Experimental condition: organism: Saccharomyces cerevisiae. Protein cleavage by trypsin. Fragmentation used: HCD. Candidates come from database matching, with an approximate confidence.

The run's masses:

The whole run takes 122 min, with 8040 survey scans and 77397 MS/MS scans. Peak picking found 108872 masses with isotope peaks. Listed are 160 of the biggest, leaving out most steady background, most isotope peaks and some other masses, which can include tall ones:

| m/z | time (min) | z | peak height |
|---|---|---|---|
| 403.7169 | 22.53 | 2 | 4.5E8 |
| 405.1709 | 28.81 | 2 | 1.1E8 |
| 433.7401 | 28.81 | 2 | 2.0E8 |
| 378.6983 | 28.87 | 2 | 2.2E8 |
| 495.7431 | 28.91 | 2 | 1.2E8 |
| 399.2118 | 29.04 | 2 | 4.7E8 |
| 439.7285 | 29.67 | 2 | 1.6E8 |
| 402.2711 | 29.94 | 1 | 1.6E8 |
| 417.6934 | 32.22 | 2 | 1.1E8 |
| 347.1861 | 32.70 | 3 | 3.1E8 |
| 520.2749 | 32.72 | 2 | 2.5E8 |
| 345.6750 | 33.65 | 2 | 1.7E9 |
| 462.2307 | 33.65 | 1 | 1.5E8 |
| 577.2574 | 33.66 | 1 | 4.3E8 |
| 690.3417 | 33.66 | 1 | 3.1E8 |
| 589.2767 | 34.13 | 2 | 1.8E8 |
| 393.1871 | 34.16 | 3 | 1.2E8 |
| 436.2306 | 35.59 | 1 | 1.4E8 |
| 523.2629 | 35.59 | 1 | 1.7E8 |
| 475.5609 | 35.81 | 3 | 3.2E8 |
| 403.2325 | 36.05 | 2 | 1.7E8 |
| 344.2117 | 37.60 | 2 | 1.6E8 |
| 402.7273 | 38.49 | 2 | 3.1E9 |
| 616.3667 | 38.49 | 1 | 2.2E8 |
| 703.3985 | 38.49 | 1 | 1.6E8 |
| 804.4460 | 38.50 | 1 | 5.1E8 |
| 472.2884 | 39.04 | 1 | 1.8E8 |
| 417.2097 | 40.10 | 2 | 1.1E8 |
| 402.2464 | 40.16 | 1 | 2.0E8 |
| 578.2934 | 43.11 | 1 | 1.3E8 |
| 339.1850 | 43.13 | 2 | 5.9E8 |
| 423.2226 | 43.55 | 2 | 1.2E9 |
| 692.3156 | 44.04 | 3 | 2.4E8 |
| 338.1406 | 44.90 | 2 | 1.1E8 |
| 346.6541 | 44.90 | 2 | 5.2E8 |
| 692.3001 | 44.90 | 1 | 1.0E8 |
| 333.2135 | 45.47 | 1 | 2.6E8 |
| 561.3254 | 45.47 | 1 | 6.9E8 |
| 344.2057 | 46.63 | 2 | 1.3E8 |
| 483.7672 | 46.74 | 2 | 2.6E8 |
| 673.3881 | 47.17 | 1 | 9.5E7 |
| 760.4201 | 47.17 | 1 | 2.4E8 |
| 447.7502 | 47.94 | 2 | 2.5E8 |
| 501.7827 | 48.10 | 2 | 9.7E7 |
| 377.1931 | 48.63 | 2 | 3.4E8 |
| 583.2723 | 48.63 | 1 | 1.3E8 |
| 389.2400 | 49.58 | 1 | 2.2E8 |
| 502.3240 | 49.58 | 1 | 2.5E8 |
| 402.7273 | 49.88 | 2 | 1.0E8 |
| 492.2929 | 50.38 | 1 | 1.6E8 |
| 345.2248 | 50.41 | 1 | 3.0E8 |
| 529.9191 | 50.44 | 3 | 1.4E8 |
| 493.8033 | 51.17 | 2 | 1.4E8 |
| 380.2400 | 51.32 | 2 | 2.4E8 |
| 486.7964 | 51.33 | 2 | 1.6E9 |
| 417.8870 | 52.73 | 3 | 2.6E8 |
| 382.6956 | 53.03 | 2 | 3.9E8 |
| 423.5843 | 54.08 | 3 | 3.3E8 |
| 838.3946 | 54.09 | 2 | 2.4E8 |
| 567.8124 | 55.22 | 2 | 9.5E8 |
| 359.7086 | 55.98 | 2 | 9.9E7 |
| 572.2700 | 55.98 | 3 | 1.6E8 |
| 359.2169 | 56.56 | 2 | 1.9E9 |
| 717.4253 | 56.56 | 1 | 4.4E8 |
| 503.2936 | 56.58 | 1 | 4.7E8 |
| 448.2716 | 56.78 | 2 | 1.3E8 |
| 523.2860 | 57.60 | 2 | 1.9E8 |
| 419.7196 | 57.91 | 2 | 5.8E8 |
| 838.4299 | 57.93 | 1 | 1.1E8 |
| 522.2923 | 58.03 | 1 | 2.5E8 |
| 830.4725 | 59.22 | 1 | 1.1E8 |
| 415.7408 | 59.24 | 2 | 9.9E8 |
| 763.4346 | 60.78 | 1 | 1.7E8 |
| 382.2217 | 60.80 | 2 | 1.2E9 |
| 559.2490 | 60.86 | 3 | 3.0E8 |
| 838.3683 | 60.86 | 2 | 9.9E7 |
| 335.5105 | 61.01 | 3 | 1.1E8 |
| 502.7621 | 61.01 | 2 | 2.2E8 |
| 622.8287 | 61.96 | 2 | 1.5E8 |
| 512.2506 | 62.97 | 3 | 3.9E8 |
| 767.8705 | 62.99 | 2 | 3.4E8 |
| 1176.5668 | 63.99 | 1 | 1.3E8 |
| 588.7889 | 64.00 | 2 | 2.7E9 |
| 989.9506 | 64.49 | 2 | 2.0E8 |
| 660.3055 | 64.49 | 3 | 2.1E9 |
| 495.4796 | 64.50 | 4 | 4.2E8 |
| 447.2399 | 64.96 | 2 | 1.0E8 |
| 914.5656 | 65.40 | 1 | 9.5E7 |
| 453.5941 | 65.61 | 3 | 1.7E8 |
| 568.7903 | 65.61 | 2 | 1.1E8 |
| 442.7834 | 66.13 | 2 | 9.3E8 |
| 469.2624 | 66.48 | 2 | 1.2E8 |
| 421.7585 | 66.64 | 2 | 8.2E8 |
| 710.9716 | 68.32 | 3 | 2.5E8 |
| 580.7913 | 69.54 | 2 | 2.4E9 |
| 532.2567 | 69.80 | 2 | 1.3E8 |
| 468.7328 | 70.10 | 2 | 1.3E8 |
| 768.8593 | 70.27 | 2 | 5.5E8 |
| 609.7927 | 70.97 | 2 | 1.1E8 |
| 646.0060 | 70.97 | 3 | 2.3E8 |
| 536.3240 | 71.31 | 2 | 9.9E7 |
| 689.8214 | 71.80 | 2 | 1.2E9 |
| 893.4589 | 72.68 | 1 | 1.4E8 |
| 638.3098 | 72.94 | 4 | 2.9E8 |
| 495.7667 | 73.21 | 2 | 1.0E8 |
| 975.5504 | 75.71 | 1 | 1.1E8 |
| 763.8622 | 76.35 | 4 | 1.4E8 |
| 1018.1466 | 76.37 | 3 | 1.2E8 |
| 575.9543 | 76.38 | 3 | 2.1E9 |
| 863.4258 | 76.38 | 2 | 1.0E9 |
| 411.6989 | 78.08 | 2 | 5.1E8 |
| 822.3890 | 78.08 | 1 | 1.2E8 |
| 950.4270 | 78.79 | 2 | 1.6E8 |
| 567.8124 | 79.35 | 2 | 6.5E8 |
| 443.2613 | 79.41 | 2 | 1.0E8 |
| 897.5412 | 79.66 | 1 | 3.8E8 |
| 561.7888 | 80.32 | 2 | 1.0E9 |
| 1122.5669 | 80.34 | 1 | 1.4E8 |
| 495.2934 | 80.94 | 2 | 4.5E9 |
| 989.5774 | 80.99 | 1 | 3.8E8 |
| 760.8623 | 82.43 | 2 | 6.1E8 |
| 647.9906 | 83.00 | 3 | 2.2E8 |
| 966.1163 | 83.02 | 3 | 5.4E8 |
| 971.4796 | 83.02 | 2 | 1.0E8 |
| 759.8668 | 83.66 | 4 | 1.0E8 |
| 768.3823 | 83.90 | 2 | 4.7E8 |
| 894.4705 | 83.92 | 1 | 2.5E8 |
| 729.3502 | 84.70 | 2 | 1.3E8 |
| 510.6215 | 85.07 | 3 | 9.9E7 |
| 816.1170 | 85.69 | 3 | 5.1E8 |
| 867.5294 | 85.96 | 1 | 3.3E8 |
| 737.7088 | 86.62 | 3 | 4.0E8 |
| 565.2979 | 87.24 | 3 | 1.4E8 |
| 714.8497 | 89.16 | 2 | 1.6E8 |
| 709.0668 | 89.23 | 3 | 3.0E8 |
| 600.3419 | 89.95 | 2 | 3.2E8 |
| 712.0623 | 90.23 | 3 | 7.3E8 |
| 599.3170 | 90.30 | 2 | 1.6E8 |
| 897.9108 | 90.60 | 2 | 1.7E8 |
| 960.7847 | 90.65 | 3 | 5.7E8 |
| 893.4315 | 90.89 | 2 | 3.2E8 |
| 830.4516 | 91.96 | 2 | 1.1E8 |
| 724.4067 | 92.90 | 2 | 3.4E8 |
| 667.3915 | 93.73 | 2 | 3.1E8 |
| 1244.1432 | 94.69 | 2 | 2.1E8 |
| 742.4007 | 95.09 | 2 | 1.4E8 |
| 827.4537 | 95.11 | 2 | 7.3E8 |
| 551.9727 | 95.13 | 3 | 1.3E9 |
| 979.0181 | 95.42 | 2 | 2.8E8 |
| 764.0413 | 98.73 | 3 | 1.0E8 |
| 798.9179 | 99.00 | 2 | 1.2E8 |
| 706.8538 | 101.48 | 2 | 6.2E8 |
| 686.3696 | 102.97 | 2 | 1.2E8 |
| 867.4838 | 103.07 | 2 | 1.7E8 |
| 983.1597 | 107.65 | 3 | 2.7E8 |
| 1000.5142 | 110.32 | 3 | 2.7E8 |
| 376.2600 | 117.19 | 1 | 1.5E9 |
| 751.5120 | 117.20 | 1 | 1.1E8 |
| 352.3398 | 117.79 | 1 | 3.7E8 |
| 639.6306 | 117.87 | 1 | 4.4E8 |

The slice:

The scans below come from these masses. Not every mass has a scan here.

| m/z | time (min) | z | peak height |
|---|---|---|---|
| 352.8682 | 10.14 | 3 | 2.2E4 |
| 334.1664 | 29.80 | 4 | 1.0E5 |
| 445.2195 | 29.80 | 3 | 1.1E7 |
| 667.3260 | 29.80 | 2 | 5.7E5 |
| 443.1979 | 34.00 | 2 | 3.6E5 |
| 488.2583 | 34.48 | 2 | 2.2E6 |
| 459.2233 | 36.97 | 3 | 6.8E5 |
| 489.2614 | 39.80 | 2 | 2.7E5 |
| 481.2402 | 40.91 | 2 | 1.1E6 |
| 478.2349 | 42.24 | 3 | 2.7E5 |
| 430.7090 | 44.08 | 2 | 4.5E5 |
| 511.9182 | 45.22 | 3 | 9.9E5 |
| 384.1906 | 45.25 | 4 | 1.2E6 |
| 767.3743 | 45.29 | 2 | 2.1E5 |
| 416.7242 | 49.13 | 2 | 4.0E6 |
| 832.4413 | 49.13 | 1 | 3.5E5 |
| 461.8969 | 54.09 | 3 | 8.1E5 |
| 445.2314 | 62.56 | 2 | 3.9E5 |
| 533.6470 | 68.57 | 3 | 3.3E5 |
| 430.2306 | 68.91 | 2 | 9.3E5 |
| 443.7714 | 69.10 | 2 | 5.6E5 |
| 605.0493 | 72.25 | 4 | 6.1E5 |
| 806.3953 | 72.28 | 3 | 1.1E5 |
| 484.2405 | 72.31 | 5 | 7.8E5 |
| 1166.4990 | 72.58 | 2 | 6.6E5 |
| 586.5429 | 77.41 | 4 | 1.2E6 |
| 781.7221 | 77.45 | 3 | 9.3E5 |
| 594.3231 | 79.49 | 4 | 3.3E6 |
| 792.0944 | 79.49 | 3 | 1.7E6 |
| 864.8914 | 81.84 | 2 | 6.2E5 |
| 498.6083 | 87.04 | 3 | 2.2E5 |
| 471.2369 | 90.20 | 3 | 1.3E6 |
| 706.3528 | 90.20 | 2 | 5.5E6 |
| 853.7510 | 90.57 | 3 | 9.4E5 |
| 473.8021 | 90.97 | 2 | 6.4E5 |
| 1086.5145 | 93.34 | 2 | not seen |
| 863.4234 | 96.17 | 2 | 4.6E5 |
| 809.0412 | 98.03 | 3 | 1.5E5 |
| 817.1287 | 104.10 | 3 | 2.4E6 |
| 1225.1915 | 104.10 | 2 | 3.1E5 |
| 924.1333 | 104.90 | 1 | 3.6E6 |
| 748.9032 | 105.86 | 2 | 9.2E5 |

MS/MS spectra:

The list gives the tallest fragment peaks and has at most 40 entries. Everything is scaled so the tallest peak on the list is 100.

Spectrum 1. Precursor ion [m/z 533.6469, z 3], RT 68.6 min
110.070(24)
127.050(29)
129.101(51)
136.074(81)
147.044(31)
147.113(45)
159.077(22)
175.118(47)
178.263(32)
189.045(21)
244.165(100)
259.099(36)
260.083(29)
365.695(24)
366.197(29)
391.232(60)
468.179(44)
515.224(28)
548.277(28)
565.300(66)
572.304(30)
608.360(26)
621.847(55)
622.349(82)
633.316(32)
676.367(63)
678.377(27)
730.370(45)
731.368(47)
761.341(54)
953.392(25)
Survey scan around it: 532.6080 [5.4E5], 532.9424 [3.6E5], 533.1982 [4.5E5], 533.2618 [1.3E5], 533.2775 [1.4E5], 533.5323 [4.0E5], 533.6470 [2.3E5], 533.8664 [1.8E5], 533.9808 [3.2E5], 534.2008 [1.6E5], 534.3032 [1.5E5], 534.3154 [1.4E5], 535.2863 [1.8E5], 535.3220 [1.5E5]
Plausible peptides: {"YRDLKPGEAVIIPK": "90%"}
Peak annotations: 129.10 y1-H2O, 136.07 Imm-Y, 147.11 y1, 244.17 y2, 548.28 b4, 565.30 b10++, 621.85 b11++, 622.35 b11++ isotope, 676.37 b5, 678.38 b12++

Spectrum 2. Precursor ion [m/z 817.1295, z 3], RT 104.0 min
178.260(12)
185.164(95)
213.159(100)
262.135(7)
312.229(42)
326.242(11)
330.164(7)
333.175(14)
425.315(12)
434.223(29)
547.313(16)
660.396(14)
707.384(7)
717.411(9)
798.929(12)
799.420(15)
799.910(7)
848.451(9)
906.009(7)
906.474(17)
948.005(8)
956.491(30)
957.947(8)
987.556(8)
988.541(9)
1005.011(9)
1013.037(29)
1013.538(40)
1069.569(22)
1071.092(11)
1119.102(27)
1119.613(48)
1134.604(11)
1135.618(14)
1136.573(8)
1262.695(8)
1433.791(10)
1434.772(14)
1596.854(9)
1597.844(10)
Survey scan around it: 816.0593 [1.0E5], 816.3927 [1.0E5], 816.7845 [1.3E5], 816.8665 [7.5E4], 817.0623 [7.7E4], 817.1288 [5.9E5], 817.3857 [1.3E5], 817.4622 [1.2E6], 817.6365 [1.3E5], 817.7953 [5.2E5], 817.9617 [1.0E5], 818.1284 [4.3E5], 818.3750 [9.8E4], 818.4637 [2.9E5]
Plausible peptides: {"VIVILTDVYGNKFNNVLLTADK": "99%"}
Peak annotations: 185.16 a2, 213.16 b2, 262.14 y2, 312.23 b3, 326.24 internal IVI, 330.16 internal LTD, 333.18 y3, 425.32 b4, 434.22 y4, 547.31 y5, 660.40 y6, 798.93 y14++, 848.45 y15++, 956.49 y17++, 987.56 y9, 1013.04 y18++, 1013.54 y18++ isotope, 1069.57 y19++, 1119.10 y20++, 1119.61 y20++ isotope, 1134.60 y10, 1262.70 y11, 1433.79 y13, 1596.85 y14

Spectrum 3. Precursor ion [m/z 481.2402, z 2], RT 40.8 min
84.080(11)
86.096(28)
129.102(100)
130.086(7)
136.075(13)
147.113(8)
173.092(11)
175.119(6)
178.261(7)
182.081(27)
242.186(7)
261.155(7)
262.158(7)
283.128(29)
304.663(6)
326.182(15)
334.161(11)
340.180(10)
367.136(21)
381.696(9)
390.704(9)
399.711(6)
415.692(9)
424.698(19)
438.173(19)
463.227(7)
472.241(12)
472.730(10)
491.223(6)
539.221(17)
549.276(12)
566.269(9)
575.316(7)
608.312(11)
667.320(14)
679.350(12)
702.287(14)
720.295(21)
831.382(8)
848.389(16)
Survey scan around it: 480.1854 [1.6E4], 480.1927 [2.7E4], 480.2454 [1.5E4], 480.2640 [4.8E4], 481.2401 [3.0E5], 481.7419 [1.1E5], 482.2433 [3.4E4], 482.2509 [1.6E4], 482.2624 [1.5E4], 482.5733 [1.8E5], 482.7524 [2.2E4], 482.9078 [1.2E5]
Plausible peptides: {"LKDNHATY": "99%"}
Peak annotations: 84.08 Imm-K-NH3, 86.10 Imm-L/I, 136.08 Imm-Y, 173.09 internal AT, 182.08 y1, 242.19 b2, 283.13 y2, 304.66 b5++, 340.18 b6++, 367.14 internal DNH, 381.70 b7-H2O++, 390.70 b7++, 415.69 y7-H2O++, 424.70 y7++, 438.17 internal DNHA, 472.24 precursor-H2O++, 472.73 precursor-NH3++, 491.22 y4, 608.31 b5, 679.35 b6, 702.29 y6-H2O, 720.30 y6, 848.39 y7

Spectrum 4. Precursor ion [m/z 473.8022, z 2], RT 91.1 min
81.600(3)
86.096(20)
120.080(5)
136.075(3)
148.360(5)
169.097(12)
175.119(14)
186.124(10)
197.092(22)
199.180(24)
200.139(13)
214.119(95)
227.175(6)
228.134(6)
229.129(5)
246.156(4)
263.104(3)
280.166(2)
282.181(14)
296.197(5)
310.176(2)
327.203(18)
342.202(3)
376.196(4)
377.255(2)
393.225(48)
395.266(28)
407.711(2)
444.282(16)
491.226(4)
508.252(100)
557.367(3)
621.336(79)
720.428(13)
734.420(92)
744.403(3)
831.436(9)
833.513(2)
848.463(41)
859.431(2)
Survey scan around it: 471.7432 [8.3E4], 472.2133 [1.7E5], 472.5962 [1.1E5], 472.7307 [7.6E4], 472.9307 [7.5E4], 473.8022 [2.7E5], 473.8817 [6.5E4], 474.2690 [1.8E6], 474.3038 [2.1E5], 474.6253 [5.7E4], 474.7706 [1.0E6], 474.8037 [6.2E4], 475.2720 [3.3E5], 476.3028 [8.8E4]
Plausible peptides: {"LLYIPLSK": "80%", "anything else": "20%"}
Peak annotations: 86.10 Imm-L/I, 136.08 Imm-Y, 199.18 a2, 227.18 b2, 444.28 y4, 557.37 y5, 720.43 y6, 833.51 y7
Another precursor seems to contribute: VNLIDFAR/2 at m/z 474.27, with 175.12 y1, 214.12 b2, 246.16 y2, 327.20 b3, 393.23 y3, 508.25 y4, 621.34 y5, 734.42 y6, 848.46 y7

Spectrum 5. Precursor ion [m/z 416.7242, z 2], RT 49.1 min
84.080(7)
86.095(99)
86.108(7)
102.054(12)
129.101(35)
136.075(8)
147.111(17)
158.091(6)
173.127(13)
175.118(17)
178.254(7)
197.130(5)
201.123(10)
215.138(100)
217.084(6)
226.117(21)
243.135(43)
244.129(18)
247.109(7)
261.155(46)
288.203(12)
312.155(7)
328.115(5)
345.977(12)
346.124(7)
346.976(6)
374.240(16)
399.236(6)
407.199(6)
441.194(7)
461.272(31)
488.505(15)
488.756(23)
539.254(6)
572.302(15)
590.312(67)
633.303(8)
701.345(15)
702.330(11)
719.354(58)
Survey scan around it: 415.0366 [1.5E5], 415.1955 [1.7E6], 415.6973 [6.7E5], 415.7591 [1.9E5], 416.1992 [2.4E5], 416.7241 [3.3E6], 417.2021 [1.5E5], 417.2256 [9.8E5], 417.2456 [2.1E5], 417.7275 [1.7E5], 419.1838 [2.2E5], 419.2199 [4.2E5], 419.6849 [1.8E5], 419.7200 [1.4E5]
Plausible peptides: {"LEESLNK": "99%"}
Peak annotations: 84.08 Imm-K-NH3, 86.10 Imm-L/I, 102.05 Imm-E, 129.10 y1-H2O, 147.11 y1, 173.13 internal SL-CO, 201.12 internal SL, 215.14 a2, 217.08 internal ES, 243.14 b2, 244.13 y2-NH3, 261.16 y2, 328.12 internal EES-H2O, 346.12 internal EES, 374.24 y3, 441.19 b4-H2O, 461.27 y4, 572.30 b5, 590.31 y5, 701.35 y6-H2O, 702.33 y6-NH3, 719.35 y6

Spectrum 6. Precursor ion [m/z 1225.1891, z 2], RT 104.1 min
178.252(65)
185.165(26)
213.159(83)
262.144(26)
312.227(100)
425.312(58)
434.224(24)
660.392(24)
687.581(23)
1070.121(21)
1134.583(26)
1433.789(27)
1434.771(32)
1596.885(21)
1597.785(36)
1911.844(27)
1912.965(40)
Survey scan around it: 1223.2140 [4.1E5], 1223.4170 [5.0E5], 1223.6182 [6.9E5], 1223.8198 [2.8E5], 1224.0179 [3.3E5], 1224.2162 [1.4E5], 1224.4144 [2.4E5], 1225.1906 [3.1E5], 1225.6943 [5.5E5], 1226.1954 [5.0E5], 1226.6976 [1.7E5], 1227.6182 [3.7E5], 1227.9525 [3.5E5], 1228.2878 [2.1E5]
Same neutral mass as scan 2, in a different charge state and at about the same time. The peaks in common include that scan's b2, b3, b4, y4, y6 and y13.
Plausible peptides: {"VIVILTDVYGNKFNNVLLTADK": "90%"}
Peak annotations: 185.17 a2, 213.16 b2, 262.14 y2, 312.23 b3, 425.31 b4, 434.22 y4, 660.39 y6, 1433.79 y13

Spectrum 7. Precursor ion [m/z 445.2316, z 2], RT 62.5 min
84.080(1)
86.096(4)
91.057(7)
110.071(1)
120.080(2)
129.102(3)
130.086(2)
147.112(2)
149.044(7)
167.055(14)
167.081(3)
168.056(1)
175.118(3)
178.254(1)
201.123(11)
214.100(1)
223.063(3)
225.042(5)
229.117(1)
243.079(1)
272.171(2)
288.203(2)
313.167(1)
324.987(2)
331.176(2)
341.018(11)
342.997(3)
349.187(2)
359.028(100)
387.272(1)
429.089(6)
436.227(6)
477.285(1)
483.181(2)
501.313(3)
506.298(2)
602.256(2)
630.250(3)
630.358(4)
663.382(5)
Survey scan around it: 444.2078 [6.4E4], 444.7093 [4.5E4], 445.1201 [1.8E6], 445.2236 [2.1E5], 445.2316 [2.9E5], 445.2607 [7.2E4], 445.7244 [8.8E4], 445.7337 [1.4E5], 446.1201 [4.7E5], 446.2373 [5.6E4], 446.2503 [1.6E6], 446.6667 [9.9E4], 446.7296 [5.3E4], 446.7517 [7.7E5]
Plausible peptides: {"QMENVLR": "90%"}
Peak annotations: 86.10 Imm-L/I, 175.12 y1, 243.08 b2-NH3, 288.20 y2, 387.27 y3, 436.23 precursor-H2O++, 501.31 y4, 602.26 b5, 630.36 y5

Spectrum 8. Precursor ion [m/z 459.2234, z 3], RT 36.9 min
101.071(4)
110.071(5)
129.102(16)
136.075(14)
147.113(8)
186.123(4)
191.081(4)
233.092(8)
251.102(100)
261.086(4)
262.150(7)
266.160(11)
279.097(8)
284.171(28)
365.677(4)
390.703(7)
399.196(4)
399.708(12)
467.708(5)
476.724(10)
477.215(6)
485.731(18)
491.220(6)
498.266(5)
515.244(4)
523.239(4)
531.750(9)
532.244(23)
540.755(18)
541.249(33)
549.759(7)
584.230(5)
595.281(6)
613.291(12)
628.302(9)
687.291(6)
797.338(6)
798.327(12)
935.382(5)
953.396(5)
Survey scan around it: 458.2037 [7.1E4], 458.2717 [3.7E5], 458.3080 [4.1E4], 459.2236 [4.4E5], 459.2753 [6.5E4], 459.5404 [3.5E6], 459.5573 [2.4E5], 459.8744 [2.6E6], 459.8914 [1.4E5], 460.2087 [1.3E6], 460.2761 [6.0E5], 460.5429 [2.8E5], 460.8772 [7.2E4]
Plausible peptides: {"[Acetyl]-RNLSDEKNDSR": "30%", "anything else": "70%"}
Peak annotations: 262.15 y2, 365.68 y6-H2O++, 491.22 y4, 523.24 y9-H2O++, 628.30 b5

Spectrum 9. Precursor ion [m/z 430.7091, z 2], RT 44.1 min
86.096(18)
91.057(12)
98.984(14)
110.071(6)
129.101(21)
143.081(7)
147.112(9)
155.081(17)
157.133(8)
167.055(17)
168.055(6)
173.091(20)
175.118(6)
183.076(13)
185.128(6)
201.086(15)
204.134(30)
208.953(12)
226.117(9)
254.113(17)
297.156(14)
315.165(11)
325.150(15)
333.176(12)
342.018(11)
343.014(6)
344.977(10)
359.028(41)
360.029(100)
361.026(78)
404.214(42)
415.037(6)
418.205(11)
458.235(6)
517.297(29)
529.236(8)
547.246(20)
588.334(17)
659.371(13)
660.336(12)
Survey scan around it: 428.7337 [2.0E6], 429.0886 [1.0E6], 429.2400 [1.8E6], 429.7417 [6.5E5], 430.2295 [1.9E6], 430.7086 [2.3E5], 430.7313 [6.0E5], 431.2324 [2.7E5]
Plausible peptides: {"EALENER": "65%", "anything else": "35%"}
Peak annotations: 86.10 Imm-L/I, 173.09 a2, 175.12 y1, 183.08 b2-H2O, 201.09 b2, 418.21 y3, 529.24 y4-H2O, 547.25 y4, 660.34 y5
Another precursor seems to contribute: EAAAIAEGK/2 at m/z 430.23, with 147.11 y1, 204.13 y2, 333.18 y3, 404.21 y4, 517.30 y5, 588.33 y6, 659.37 y7

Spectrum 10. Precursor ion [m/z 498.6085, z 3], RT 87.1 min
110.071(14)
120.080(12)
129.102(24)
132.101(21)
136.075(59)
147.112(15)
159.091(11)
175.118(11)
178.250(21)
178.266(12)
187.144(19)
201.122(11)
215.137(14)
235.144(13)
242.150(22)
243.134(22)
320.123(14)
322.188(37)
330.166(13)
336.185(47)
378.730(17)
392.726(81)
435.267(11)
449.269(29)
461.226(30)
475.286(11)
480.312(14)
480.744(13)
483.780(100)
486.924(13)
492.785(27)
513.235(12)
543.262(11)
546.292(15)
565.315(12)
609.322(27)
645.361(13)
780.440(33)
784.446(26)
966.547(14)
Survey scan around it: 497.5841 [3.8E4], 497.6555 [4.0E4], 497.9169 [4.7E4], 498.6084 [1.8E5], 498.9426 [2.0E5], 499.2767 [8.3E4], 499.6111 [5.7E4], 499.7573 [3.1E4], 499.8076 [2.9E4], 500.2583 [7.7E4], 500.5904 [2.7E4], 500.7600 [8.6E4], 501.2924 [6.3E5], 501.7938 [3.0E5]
Plausible peptides: {"HSVHPLIISYSQL": "99%"}
Peak annotations: 110.07 Imm-H, 132.10 y1, 136.08 Imm-Y, 201.12 internal IS, 242.15 y2-H2O, 243.13 y2-NH3, 330.17 y3-NH3, 336.19 b6++, 392.73 b7++, 449.27 b8++, 461.23 b4, 483.78 b9-H2O++, 492.79 b9++, 565.32 b10-H2O++, 784.45 b7, 966.55 b9-H2O

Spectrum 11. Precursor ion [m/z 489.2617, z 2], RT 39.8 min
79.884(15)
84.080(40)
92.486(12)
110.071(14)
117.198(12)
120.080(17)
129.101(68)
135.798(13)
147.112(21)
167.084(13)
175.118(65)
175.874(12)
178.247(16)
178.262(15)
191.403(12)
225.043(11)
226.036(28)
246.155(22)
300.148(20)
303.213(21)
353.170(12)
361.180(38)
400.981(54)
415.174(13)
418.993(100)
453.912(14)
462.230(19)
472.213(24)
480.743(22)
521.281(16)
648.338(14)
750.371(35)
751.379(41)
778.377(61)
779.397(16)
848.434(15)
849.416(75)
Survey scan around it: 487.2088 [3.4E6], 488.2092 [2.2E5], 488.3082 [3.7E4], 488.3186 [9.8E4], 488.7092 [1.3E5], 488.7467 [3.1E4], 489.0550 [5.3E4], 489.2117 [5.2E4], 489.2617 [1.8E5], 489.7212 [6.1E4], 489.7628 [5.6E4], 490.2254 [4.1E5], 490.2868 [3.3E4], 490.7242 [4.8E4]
Plausible peptides: {"KAQEFQAR": "98%"}
Peak annotations: 84.08 Imm-K-NH3, 120.08 Imm-F, 175.12 y1, 246.16 y2, 480.74 precursor-NH3++, 521.28 y4, 778.38 y6, 849.42 y7

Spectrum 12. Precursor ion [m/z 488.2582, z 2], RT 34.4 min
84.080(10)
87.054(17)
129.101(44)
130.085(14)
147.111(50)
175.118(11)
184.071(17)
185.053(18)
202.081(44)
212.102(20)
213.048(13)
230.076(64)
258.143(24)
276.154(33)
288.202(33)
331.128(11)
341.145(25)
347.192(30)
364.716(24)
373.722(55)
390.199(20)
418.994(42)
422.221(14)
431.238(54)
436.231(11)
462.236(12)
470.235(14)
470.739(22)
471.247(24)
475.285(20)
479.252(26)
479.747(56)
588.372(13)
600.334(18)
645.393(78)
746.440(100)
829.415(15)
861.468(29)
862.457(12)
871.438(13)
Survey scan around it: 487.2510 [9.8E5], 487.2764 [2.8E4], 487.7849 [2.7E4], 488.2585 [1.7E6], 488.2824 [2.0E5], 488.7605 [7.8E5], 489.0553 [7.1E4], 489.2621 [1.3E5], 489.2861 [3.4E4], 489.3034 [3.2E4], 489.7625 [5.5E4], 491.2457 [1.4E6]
Plausible peptides: {"NDTGLKAEK": "99%"}
Peak annotations: 84.08 Imm-K-NH3, 87.05 a1, 129.10 y1-H2O, 130.09 y1-NH3, 147.11 y1, 202.08 a2, 213.05 b2-NH3, 230.08 b2, 258.14 y2-H2O, 276.15 y2, 331.13 b3, 347.19 y3, 364.72 y7-H2O++, 373.72 y7++, 431.24 y8++, 475.29 y4, 479.25 precursor-H2O++, 479.75 precursor-NH3++, 588.37 y5, 645.39 y6, 746.44 y7, 829.42 b8, 861.47 y8

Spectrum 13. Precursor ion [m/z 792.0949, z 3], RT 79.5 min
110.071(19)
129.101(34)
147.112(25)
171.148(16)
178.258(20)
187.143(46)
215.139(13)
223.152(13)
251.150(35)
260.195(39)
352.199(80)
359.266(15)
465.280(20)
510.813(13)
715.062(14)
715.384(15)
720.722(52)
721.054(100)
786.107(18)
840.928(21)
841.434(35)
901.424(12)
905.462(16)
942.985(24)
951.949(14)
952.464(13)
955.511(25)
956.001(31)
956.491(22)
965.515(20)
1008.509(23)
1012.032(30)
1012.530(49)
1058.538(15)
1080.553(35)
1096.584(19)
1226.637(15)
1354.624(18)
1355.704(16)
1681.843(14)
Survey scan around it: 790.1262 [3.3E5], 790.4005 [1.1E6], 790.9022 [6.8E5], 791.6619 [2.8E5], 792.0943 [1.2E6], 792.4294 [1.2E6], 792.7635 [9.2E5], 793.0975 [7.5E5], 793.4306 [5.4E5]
Plausible peptides: {"TIHLTKPTKEEMDNYTLVLK": "99%"}
Peak annotations: 110.07 Imm-H, 129.10 y1-H2O, 147.11 y1, 187.14 a2, 215.14 b2, 251.15 internal IH, 260.20 y2, 352.20 b3, 359.27 y3, 465.28 b4, 510.81 b9++, 840.93 y14++, 841.43 y14++ isotope, 951.95 b16++, 955.51 y16++, 965.52 y8, 1008.51 b17++, 1012.03 y17++, 1012.53 y17++ isotope, 1080.55 y18++, 1096.58 y9

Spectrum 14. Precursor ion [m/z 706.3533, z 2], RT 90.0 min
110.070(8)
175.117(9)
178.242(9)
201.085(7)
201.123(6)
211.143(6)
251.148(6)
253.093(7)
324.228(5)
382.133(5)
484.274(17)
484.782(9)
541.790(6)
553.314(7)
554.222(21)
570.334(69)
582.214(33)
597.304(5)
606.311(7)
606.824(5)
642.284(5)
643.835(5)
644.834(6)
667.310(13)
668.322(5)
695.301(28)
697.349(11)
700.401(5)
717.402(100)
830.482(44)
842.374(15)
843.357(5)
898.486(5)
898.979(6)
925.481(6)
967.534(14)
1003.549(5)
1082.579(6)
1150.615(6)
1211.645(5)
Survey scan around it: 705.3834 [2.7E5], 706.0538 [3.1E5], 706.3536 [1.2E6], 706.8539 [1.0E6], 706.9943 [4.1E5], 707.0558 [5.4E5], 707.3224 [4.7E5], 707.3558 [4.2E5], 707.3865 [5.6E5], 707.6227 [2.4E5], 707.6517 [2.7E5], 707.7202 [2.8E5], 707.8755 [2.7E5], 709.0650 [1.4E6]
Plausible peptides: {"AEEDHIFPANLR": "99%"}
Peak annotations: 110.07 Imm-H, 175.12 y1, 201.09 b2, 251.15 internal HI, 253.09 internal DH, 382.13 internal EDH, 484.27 y8++, 541.79 y9++, 553.31 y5-NH3, 554.22 a5, 570.33 y5, 582.21 b5, 597.30 y10-H2O++, 606.31 y10++, 695.30 b6, 697.35 precursor-H2O++, 717.40 y6, 830.48 y7, 842.37 b7, 967.53 y8, 1082.58 y9

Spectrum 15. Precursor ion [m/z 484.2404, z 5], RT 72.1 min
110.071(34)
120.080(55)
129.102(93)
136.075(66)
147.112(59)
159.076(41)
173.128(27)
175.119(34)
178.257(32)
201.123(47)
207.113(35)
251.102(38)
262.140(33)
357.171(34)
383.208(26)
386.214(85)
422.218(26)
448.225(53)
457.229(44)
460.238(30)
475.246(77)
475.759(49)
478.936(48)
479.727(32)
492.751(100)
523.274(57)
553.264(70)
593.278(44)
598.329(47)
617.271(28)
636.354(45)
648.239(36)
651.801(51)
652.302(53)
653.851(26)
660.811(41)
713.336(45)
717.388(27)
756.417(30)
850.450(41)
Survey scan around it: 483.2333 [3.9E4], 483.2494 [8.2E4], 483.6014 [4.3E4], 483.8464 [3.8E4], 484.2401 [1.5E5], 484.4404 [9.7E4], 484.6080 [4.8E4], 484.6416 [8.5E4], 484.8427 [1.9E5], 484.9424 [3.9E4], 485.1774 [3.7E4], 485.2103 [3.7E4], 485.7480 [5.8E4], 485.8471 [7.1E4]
Plausible peptides: {"DANKFHVTALGGTFDHIHDGHK": "90%"}
Peak annotations: 110.07 Imm-H, 120.08 Imm-F, 129.10 y1-H2O, 147.11 y1, 159.08 a2, 173.13 internal VT-CO, 201.12 internal VT, 357.17 b6++, 422.22 y7++, 448.23 b8-H2O++, 457.23 b8++, 479.73 y8++, 492.75 b9++, 553.26 y9++, 593.28 y5, 651.80 y12-H2O++, 652.30 y12-H2O++ isotope, 660.81 y12++, 713.34 b6

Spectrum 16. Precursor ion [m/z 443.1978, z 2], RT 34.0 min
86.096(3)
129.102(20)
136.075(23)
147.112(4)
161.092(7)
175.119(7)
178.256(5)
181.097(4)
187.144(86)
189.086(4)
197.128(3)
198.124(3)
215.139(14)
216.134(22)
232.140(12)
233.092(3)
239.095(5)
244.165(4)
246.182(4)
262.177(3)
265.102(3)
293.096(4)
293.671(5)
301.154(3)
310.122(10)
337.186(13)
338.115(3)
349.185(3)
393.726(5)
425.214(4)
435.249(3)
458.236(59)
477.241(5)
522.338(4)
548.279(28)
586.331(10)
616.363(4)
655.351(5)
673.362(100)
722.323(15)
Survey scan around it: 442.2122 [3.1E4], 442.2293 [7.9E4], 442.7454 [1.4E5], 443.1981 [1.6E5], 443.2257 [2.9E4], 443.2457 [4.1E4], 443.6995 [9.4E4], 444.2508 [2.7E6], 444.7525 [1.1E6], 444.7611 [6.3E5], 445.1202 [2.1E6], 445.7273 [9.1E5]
Plausible peptides: {"YC[+71.0371]AQSSR": "90%"}
Peak annotations: 136.08 Imm-Y, 175.12 y1, 310.12 a2, 338.12 b2, 349.19 y3, 477.24 y4, 548.28 y5, 722.32 y6

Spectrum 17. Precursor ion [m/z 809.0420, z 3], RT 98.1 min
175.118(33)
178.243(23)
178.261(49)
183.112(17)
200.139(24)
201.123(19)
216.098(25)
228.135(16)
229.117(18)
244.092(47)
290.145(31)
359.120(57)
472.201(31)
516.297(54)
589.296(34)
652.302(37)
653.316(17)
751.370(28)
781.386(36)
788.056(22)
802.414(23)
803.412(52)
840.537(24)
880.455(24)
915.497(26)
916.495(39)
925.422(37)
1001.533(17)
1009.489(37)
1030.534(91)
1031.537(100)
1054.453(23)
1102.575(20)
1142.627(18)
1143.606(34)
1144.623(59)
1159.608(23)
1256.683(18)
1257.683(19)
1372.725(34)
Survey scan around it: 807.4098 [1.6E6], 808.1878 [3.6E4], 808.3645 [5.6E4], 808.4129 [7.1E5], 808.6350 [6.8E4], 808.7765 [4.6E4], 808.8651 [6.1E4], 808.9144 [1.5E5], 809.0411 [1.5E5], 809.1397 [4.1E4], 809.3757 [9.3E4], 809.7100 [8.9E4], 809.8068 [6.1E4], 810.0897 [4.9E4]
Plausible peptides: {"DSSHQILVEFSQEC[+71.0371]VSNFER": "90%"}
Peak annotations: 175.12 y1, 652.30 y5, 751.37 y6, 781.39 b7, 880.46 b8, 925.42 y7, 1009.49 b9, 1054.45 y8

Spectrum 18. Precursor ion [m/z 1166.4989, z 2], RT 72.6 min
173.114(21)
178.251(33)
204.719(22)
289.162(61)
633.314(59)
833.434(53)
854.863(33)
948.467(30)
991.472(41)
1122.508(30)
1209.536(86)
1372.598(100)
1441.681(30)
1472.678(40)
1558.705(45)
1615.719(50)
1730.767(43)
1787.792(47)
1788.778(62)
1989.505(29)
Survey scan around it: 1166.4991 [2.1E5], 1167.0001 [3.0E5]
Plausible peptides: {"GAGGGSSAGN[+0.9840]GSVYSC[+71.0371]DSLC[+71.0371]AVNR": "90%"}
Peak annotations: 289.16 y2, 633.31 y5, 833.43 y7, 948.47 y8, 1122.51 y9, 1209.54 y10, 1372.60 y11, 1558.71 y13, 1615.72 y14, 1730.77 y15, 1787.79 y16

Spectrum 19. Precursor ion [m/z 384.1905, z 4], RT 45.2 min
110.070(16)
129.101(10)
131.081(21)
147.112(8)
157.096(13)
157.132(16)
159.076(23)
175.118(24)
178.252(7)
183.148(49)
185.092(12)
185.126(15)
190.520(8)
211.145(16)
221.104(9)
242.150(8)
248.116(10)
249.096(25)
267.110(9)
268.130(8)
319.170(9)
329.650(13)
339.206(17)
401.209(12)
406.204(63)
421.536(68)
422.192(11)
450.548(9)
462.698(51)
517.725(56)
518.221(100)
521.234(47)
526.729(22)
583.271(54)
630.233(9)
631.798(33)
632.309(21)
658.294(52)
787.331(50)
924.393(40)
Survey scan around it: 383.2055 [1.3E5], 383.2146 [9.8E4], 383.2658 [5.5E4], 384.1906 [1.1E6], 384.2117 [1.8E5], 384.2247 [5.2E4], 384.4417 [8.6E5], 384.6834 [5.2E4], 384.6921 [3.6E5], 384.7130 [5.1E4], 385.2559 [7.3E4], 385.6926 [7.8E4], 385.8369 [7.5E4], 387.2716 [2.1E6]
Plausible peptides: {"IASPIQHEHDSGSR": "99%"}
Peak annotations: 110.07 Imm-H, 131.08 internal AS-CO, 157.10 internal SP-CO, 157.13 a2, 159.08 internal AS, 175.12 y1, 183.15 internal PI-CO, 185.09 internal SP, 185.13 b2, 211.15 internal PI, 242.15 internal IQ, 249.10 internal HE-H2O, 267.11 internal HE, 319.17 y3, 329.65 y6++, 339.21 internal PIQ, 406.20 y4, 421.54 y11+++, 450.55 y12+++, 462.70 y8++, 517.73 y9-H2O++, 518.22 y9-NH3++, 521.23 y5, 526.73 y9++, 583.27 y10++, 631.80 y11++, 658.29 y6, 787.33 y7, 924.39 y8

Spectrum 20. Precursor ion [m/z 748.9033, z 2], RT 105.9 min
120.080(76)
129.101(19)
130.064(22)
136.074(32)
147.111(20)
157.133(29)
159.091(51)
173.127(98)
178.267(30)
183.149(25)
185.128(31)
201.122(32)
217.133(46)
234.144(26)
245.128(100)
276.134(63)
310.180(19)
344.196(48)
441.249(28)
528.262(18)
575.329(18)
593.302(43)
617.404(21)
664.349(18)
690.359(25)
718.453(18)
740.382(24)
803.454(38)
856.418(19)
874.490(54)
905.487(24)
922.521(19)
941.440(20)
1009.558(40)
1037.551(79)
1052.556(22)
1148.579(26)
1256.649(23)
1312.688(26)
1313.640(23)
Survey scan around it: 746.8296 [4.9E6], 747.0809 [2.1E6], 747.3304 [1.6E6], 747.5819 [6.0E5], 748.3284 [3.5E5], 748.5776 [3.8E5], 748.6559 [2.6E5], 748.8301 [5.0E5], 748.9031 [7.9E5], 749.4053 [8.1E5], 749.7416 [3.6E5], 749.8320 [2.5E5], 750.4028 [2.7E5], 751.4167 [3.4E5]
Plausible peptides: {"AIFQYALDDIISK": "99%"}
Peak annotations: 120.08 Imm-F, 129.10 y1-H2O, 136.07 Imm-Y, 147.11 y1, 157.13 a2, 185.13 b2, 234.14 y2, 575.33 y5, 690.36 y6, 740.38 precursor-NH3++, 803.45 y7, 874.49 y8, 1037.55 y9, 1148.58 y10-NH3, 1312.69 y11

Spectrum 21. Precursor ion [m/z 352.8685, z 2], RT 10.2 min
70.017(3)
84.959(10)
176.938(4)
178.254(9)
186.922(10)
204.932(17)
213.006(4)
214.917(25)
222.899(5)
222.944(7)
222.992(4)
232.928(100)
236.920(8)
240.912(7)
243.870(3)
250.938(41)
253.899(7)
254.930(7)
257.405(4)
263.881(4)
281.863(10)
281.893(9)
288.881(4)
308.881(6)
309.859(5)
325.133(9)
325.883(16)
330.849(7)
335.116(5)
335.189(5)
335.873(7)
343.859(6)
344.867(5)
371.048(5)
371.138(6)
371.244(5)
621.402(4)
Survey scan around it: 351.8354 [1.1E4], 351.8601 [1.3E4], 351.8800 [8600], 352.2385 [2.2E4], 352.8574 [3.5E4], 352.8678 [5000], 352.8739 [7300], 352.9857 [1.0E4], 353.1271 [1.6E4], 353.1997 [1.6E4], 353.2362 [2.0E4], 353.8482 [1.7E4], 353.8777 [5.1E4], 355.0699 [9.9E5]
Plausible peptides: unknown

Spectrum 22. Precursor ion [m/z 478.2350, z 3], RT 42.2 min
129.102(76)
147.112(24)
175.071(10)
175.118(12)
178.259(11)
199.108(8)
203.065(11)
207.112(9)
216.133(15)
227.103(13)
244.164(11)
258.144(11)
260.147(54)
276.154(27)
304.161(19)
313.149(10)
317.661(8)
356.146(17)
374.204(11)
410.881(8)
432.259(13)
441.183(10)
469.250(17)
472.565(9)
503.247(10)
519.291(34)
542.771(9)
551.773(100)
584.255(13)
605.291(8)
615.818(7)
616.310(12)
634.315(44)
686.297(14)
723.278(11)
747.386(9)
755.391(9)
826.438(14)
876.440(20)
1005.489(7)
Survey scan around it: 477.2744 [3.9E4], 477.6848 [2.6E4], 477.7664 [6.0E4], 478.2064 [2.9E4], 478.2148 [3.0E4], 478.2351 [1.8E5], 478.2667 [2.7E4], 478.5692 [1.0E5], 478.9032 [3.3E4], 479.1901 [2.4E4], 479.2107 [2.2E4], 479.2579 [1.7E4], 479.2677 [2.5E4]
Plausible peptides: {"DSKPEELDSKER": "99%"}
Peak annotations: 175.07 a2, 175.12 y1, 199.11 internal PE-CO, 203.07 b2, 216.13 internal SK, 227.10 internal PE, 258.14 internal KE, 260.15 y4++, 304.16 y2, 313.15 b3-H2O, 317.66 y5++, 356.15 internal PEE, 374.20 y6++, 410.88 y10+++, 432.26 y3, 472.57 precursor-NH3+++, 503.25 y8++, 519.29 y4, 542.77 y9-H2O++, 551.77 y9++, 584.26 internal PEELD, 615.82 y10++, 616.31 y5-H2O, 634.32 y5, 686.30 b6, 876.44 y7, 1005.49 y8

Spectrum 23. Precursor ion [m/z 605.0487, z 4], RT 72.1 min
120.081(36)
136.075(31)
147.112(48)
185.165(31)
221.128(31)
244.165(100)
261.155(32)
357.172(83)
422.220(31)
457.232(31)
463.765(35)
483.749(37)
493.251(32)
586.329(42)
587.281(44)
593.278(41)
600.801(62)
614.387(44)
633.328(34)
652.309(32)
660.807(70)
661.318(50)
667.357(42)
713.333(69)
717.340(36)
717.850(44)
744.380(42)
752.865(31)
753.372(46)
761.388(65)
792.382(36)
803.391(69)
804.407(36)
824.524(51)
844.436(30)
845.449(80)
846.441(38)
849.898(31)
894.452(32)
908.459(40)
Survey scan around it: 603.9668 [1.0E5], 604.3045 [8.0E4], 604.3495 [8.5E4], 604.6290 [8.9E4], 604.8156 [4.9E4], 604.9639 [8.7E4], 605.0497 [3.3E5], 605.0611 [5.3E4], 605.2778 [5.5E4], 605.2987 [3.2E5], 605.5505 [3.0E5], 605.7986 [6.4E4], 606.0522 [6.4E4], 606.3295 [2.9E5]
Same neutral mass as scan 15, at another charge and at about the same time. Recurring here: that scan's b6, b6++, b8++, y1, y5, y7++ and y12++.
Plausible peptides: {"DANKFHVTALGGTFDHIHDGHK": "90%"}
Peak annotations: 120.08 Imm-F, 147.11 y1, 357.17 b6++, 422.22 y7++, 457.23 b8++, 483.75 b9-H2O++, 593.28 y5, 600.80 precursor-NH3++++, 660.81 y12++, 713.33 b6, 717.34 y13++, 744.38 y20+++, 752.87 y14++, 753.37 y14++ isotope, 803.39 y15++

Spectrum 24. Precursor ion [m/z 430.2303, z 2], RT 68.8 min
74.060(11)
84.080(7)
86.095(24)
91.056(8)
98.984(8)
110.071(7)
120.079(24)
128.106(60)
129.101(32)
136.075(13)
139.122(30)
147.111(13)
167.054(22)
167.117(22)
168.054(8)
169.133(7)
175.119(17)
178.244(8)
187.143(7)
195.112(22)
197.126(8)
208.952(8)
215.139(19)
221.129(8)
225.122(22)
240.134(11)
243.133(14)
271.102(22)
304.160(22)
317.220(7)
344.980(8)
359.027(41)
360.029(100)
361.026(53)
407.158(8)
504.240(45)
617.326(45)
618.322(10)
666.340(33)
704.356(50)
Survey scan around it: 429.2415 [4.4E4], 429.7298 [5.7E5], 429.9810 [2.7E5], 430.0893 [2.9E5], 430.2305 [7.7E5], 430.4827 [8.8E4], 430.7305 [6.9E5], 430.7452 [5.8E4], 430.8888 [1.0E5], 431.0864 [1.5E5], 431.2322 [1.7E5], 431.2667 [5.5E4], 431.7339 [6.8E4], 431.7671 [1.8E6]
Plausible peptides: unknown

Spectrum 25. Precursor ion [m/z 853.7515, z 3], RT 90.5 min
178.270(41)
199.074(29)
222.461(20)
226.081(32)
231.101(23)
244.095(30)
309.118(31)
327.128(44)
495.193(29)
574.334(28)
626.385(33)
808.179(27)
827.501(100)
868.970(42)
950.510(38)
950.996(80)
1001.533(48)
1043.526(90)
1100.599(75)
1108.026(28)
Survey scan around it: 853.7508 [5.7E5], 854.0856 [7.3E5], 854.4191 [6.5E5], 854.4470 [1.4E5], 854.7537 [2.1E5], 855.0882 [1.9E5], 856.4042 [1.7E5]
Plausible peptides: {"ENTEGEYSGIEHIVC[+71.0371]PGVVQSIK": "90%"}
Peak annotations: 226.08 b2-H2O, 244.10 b2, 327.13 b3-H2O, 827.50 y8, 868.97 y16++, 950.51 y17++, 1001.53 y9, 1043.53 y19++, 1100.60 y10

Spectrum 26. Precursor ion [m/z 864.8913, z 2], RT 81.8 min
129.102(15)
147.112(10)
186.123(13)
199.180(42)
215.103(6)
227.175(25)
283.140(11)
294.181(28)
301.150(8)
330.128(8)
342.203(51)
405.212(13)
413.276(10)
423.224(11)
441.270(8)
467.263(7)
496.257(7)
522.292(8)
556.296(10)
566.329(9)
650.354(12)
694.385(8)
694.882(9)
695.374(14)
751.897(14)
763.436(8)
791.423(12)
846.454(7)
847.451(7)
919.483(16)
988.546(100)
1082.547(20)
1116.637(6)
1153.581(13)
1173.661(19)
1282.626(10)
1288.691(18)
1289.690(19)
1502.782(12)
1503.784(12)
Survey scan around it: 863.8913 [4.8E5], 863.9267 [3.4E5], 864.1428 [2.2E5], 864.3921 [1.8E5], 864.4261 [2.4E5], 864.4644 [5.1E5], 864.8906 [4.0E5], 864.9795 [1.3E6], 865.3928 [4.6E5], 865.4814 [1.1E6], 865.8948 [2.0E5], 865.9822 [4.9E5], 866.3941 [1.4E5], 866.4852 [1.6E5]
Plausible peptides: {"DAMEEAYQTTALTER": "90%"}
Peak annotations: 405.21 y3, 791.42 y7, 919.48 y8, 1082.55 y9, 1153.58 y10, 1282.63 y11

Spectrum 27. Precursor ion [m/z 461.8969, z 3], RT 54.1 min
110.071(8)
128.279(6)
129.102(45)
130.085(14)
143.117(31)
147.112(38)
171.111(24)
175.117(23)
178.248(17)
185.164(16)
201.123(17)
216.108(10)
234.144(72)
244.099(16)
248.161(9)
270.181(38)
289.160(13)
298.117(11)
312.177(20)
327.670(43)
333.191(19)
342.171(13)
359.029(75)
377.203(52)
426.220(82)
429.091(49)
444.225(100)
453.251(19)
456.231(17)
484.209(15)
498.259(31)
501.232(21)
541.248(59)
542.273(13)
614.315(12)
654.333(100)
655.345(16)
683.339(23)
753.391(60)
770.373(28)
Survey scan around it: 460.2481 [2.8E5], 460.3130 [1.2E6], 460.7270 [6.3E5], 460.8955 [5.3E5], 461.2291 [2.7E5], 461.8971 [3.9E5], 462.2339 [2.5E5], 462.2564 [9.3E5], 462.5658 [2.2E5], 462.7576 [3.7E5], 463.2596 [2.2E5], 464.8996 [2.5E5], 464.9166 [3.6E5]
Plausible peptides: {"KENELSGQWHR": "99%"}
Peak annotations: 110.07 Imm-H, 175.12 y1, 312.18 y2, 342.17 y5++, 484.21 b4-NH3, 498.26 y3, 501.23 b4, 614.32 b5, 683.34 y5, 770.37 y6

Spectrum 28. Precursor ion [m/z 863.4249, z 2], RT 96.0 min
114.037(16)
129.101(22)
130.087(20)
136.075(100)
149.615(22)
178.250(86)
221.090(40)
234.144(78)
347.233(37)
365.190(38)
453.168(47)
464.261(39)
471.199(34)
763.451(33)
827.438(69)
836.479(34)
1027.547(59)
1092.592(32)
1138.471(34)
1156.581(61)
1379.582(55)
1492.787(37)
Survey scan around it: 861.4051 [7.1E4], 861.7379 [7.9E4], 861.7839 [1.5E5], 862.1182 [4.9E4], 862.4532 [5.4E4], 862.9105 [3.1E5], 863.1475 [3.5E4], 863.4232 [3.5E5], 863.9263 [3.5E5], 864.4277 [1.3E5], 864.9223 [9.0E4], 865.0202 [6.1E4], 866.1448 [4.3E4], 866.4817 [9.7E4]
Plausible peptides: {"GYYSVETVSYLVAM[Oxidation]K": "90%"}
Peak annotations: 130.09 y1-NH3, 136.08 Imm-Y, 221.09 b2, 365.19 y3, 453.17 b4-H2O, 464.26 y4, 827.44 y7, 1027.55 y9, 1092.59 y10-CH4SO, 1156.58 y10

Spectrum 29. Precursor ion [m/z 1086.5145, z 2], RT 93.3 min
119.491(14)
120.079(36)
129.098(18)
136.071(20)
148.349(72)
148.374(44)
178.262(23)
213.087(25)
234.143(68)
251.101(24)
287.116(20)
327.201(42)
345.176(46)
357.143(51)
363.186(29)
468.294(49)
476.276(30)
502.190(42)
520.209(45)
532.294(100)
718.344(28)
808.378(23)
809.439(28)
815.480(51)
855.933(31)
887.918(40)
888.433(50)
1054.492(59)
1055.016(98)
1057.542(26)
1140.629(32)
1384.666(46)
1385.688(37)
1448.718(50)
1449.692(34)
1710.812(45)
Plausible peptides: {"YSFPTKDEFFTSM[Oxidation]VLESK": "90%"}
Peak annotations: 120.08 Imm-F, 234.14 y2, 251.10 b2, 327.20 internal PTK, 345.18 y3-H2O, 363.19 y3, 476.28 y4, 855.93 y15-CH4SO++, 887.92 y15++, 1057.54 y9

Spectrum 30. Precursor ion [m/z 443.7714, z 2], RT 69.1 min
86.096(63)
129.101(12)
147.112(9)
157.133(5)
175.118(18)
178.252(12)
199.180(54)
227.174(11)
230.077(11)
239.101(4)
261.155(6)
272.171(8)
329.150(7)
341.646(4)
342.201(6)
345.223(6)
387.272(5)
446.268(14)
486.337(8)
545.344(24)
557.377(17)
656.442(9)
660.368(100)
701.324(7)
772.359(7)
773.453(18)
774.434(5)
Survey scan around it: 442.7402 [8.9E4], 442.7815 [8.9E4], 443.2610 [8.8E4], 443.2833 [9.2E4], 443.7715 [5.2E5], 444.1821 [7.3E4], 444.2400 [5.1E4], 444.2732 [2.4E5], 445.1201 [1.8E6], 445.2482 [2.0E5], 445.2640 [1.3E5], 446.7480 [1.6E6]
Plausible peptides: {"IIDVTVAR": "99%"}
Peak annotations: 86.10 Imm-L/I, 175.12 y1, 199.18 a2, 227.17 b2, 342.20 b3, 345.22 y3, 446.27 y4, 545.34 y5, 660.37 y6, 773.45 y7
Another precursor seems to contribute: NDVAVVLR/2 at m/z 443.26, with 230.08 b2, 387.27 y3, 486.34 y4, 557.38 y5, 656.44 y6

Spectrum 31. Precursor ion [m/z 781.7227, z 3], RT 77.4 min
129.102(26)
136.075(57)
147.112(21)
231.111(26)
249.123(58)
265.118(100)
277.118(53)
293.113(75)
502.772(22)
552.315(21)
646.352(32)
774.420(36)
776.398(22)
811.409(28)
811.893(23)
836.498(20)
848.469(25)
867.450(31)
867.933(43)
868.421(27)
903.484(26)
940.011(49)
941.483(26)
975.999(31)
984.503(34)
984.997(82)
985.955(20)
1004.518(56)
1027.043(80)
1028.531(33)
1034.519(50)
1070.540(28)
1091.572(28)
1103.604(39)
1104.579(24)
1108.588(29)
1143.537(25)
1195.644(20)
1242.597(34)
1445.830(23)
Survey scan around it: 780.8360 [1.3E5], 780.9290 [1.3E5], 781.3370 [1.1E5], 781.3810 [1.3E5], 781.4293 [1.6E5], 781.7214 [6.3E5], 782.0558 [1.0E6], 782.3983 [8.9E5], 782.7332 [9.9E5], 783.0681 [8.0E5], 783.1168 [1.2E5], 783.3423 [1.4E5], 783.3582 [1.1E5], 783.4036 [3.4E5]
Plausible peptides: {"EFVSFLNSSHSPYHTVHNIK": "90%"}
Peak annotations: 129.10 y1-H2O, 136.08 Imm-Y, 147.11 y1, 249.12 a2, 277.12 b2, 848.47 y7, 867.45 y15++, 984.50 y17++, 1091.57 y9-NH3, 1108.59 y9, 1195.64 y10

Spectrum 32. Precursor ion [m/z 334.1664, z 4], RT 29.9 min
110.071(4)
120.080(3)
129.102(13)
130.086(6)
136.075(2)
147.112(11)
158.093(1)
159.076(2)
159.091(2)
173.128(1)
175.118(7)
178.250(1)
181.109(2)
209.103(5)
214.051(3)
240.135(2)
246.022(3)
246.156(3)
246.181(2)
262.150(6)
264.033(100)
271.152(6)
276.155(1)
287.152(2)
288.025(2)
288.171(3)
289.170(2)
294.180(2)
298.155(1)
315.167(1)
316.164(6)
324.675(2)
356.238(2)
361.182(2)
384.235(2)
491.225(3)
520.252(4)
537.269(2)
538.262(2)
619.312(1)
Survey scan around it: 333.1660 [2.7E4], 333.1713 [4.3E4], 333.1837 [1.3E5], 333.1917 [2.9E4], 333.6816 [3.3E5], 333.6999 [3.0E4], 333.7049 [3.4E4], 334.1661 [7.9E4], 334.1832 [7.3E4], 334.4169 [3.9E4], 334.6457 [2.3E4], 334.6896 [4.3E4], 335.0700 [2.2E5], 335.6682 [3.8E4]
Plausible peptides: {"RNLSDEKNDSR": "90%"}
Peak annotations: 158.09 y1-NH3, 175.12 y1, 262.15 y2, 271.15 b2, 356.24 a3, 384.24 b3, 491.23 y4, 619.31 y5

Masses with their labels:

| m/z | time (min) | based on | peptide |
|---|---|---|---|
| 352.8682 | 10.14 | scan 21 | unknown |
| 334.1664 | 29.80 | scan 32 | RNLSDEKNDSR |
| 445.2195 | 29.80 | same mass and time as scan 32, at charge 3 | RNLSDEKNDSR |
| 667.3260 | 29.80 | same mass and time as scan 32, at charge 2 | RNLSDEKNDSR |
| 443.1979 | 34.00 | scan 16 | YC[+71.0371]AQSSR |
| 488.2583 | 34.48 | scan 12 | NDTGLKAEK |
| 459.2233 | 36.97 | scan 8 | [Acetyl]-RNLSDEKNDSR (only a guess) |
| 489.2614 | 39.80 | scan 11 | KAQEFQAR |
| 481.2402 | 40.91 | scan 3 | LKDNHATY |
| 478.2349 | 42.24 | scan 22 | DSKPEELDSKER |
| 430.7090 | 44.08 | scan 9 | EALENER (uncertain) |
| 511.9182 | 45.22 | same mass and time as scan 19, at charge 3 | IASPIQHEHDSGSR |
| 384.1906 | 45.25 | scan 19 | IASPIQHEHDSGSR |
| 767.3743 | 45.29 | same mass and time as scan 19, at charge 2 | IASPIQHEHDSGSR |
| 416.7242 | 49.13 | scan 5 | LEESLNK |
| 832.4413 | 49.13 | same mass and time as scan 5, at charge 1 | LEESLNK |
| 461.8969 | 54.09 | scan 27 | KENELSGQWHR |
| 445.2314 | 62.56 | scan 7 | QMENVLR |
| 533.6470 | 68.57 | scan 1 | YRDLKPGEAVIIPK |
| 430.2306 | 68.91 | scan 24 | unknown |
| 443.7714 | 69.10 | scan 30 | IIDVTVAR |
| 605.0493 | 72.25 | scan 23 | DANKFHVTALGGTFDHIHDGHK |
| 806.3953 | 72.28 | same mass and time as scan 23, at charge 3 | DANKFHVTALGGTFDHIHDGHK |
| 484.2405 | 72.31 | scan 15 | DANKFHVTALGGTFDHIHDGHK |
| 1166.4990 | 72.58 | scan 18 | GAGGGSSAGN[+0.9840]GSVYSC[+71.0371]DSLC[+71.0371]AVNR |
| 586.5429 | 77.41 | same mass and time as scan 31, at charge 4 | EFVSFLNSSHSPYHTVHNIK |
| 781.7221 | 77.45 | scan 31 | EFVSFLNSSHSPYHTVHNIK |
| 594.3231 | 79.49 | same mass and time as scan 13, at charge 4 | TIHLTKPTKEEMDNYTLVLK |
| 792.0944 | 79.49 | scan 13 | TIHLTKPTKEEMDNYTLVLK |
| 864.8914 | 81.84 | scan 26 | DAMEEAYQTTALTER |
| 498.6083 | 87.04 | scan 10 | HSVHPLIISYSQL |
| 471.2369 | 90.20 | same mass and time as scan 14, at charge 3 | AEEDHIFPANLR |
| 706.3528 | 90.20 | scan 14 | AEEDHIFPANLR |
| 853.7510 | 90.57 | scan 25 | ENTEGEYSGIEHIVC[+71.0371]PGVVQSIK |
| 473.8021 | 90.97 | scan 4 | LLYIPLSK (uncertain) |
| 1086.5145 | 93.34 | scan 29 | YSFPTKDEFFTSM[Oxidation]VLESK |
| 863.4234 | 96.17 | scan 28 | GYYSVETVSYLVAM[Oxidation]K |
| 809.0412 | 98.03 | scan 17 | DSSHQILVEFSQEC[+71.0371]VSNFER |
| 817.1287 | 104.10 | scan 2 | VIVILTDVYGNKFNNVLLTADK |
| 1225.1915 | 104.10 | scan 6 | VIVILTDVYGNKFNNVLLTADK |
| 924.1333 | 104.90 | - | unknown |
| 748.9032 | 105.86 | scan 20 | AIFQYALDDIISK |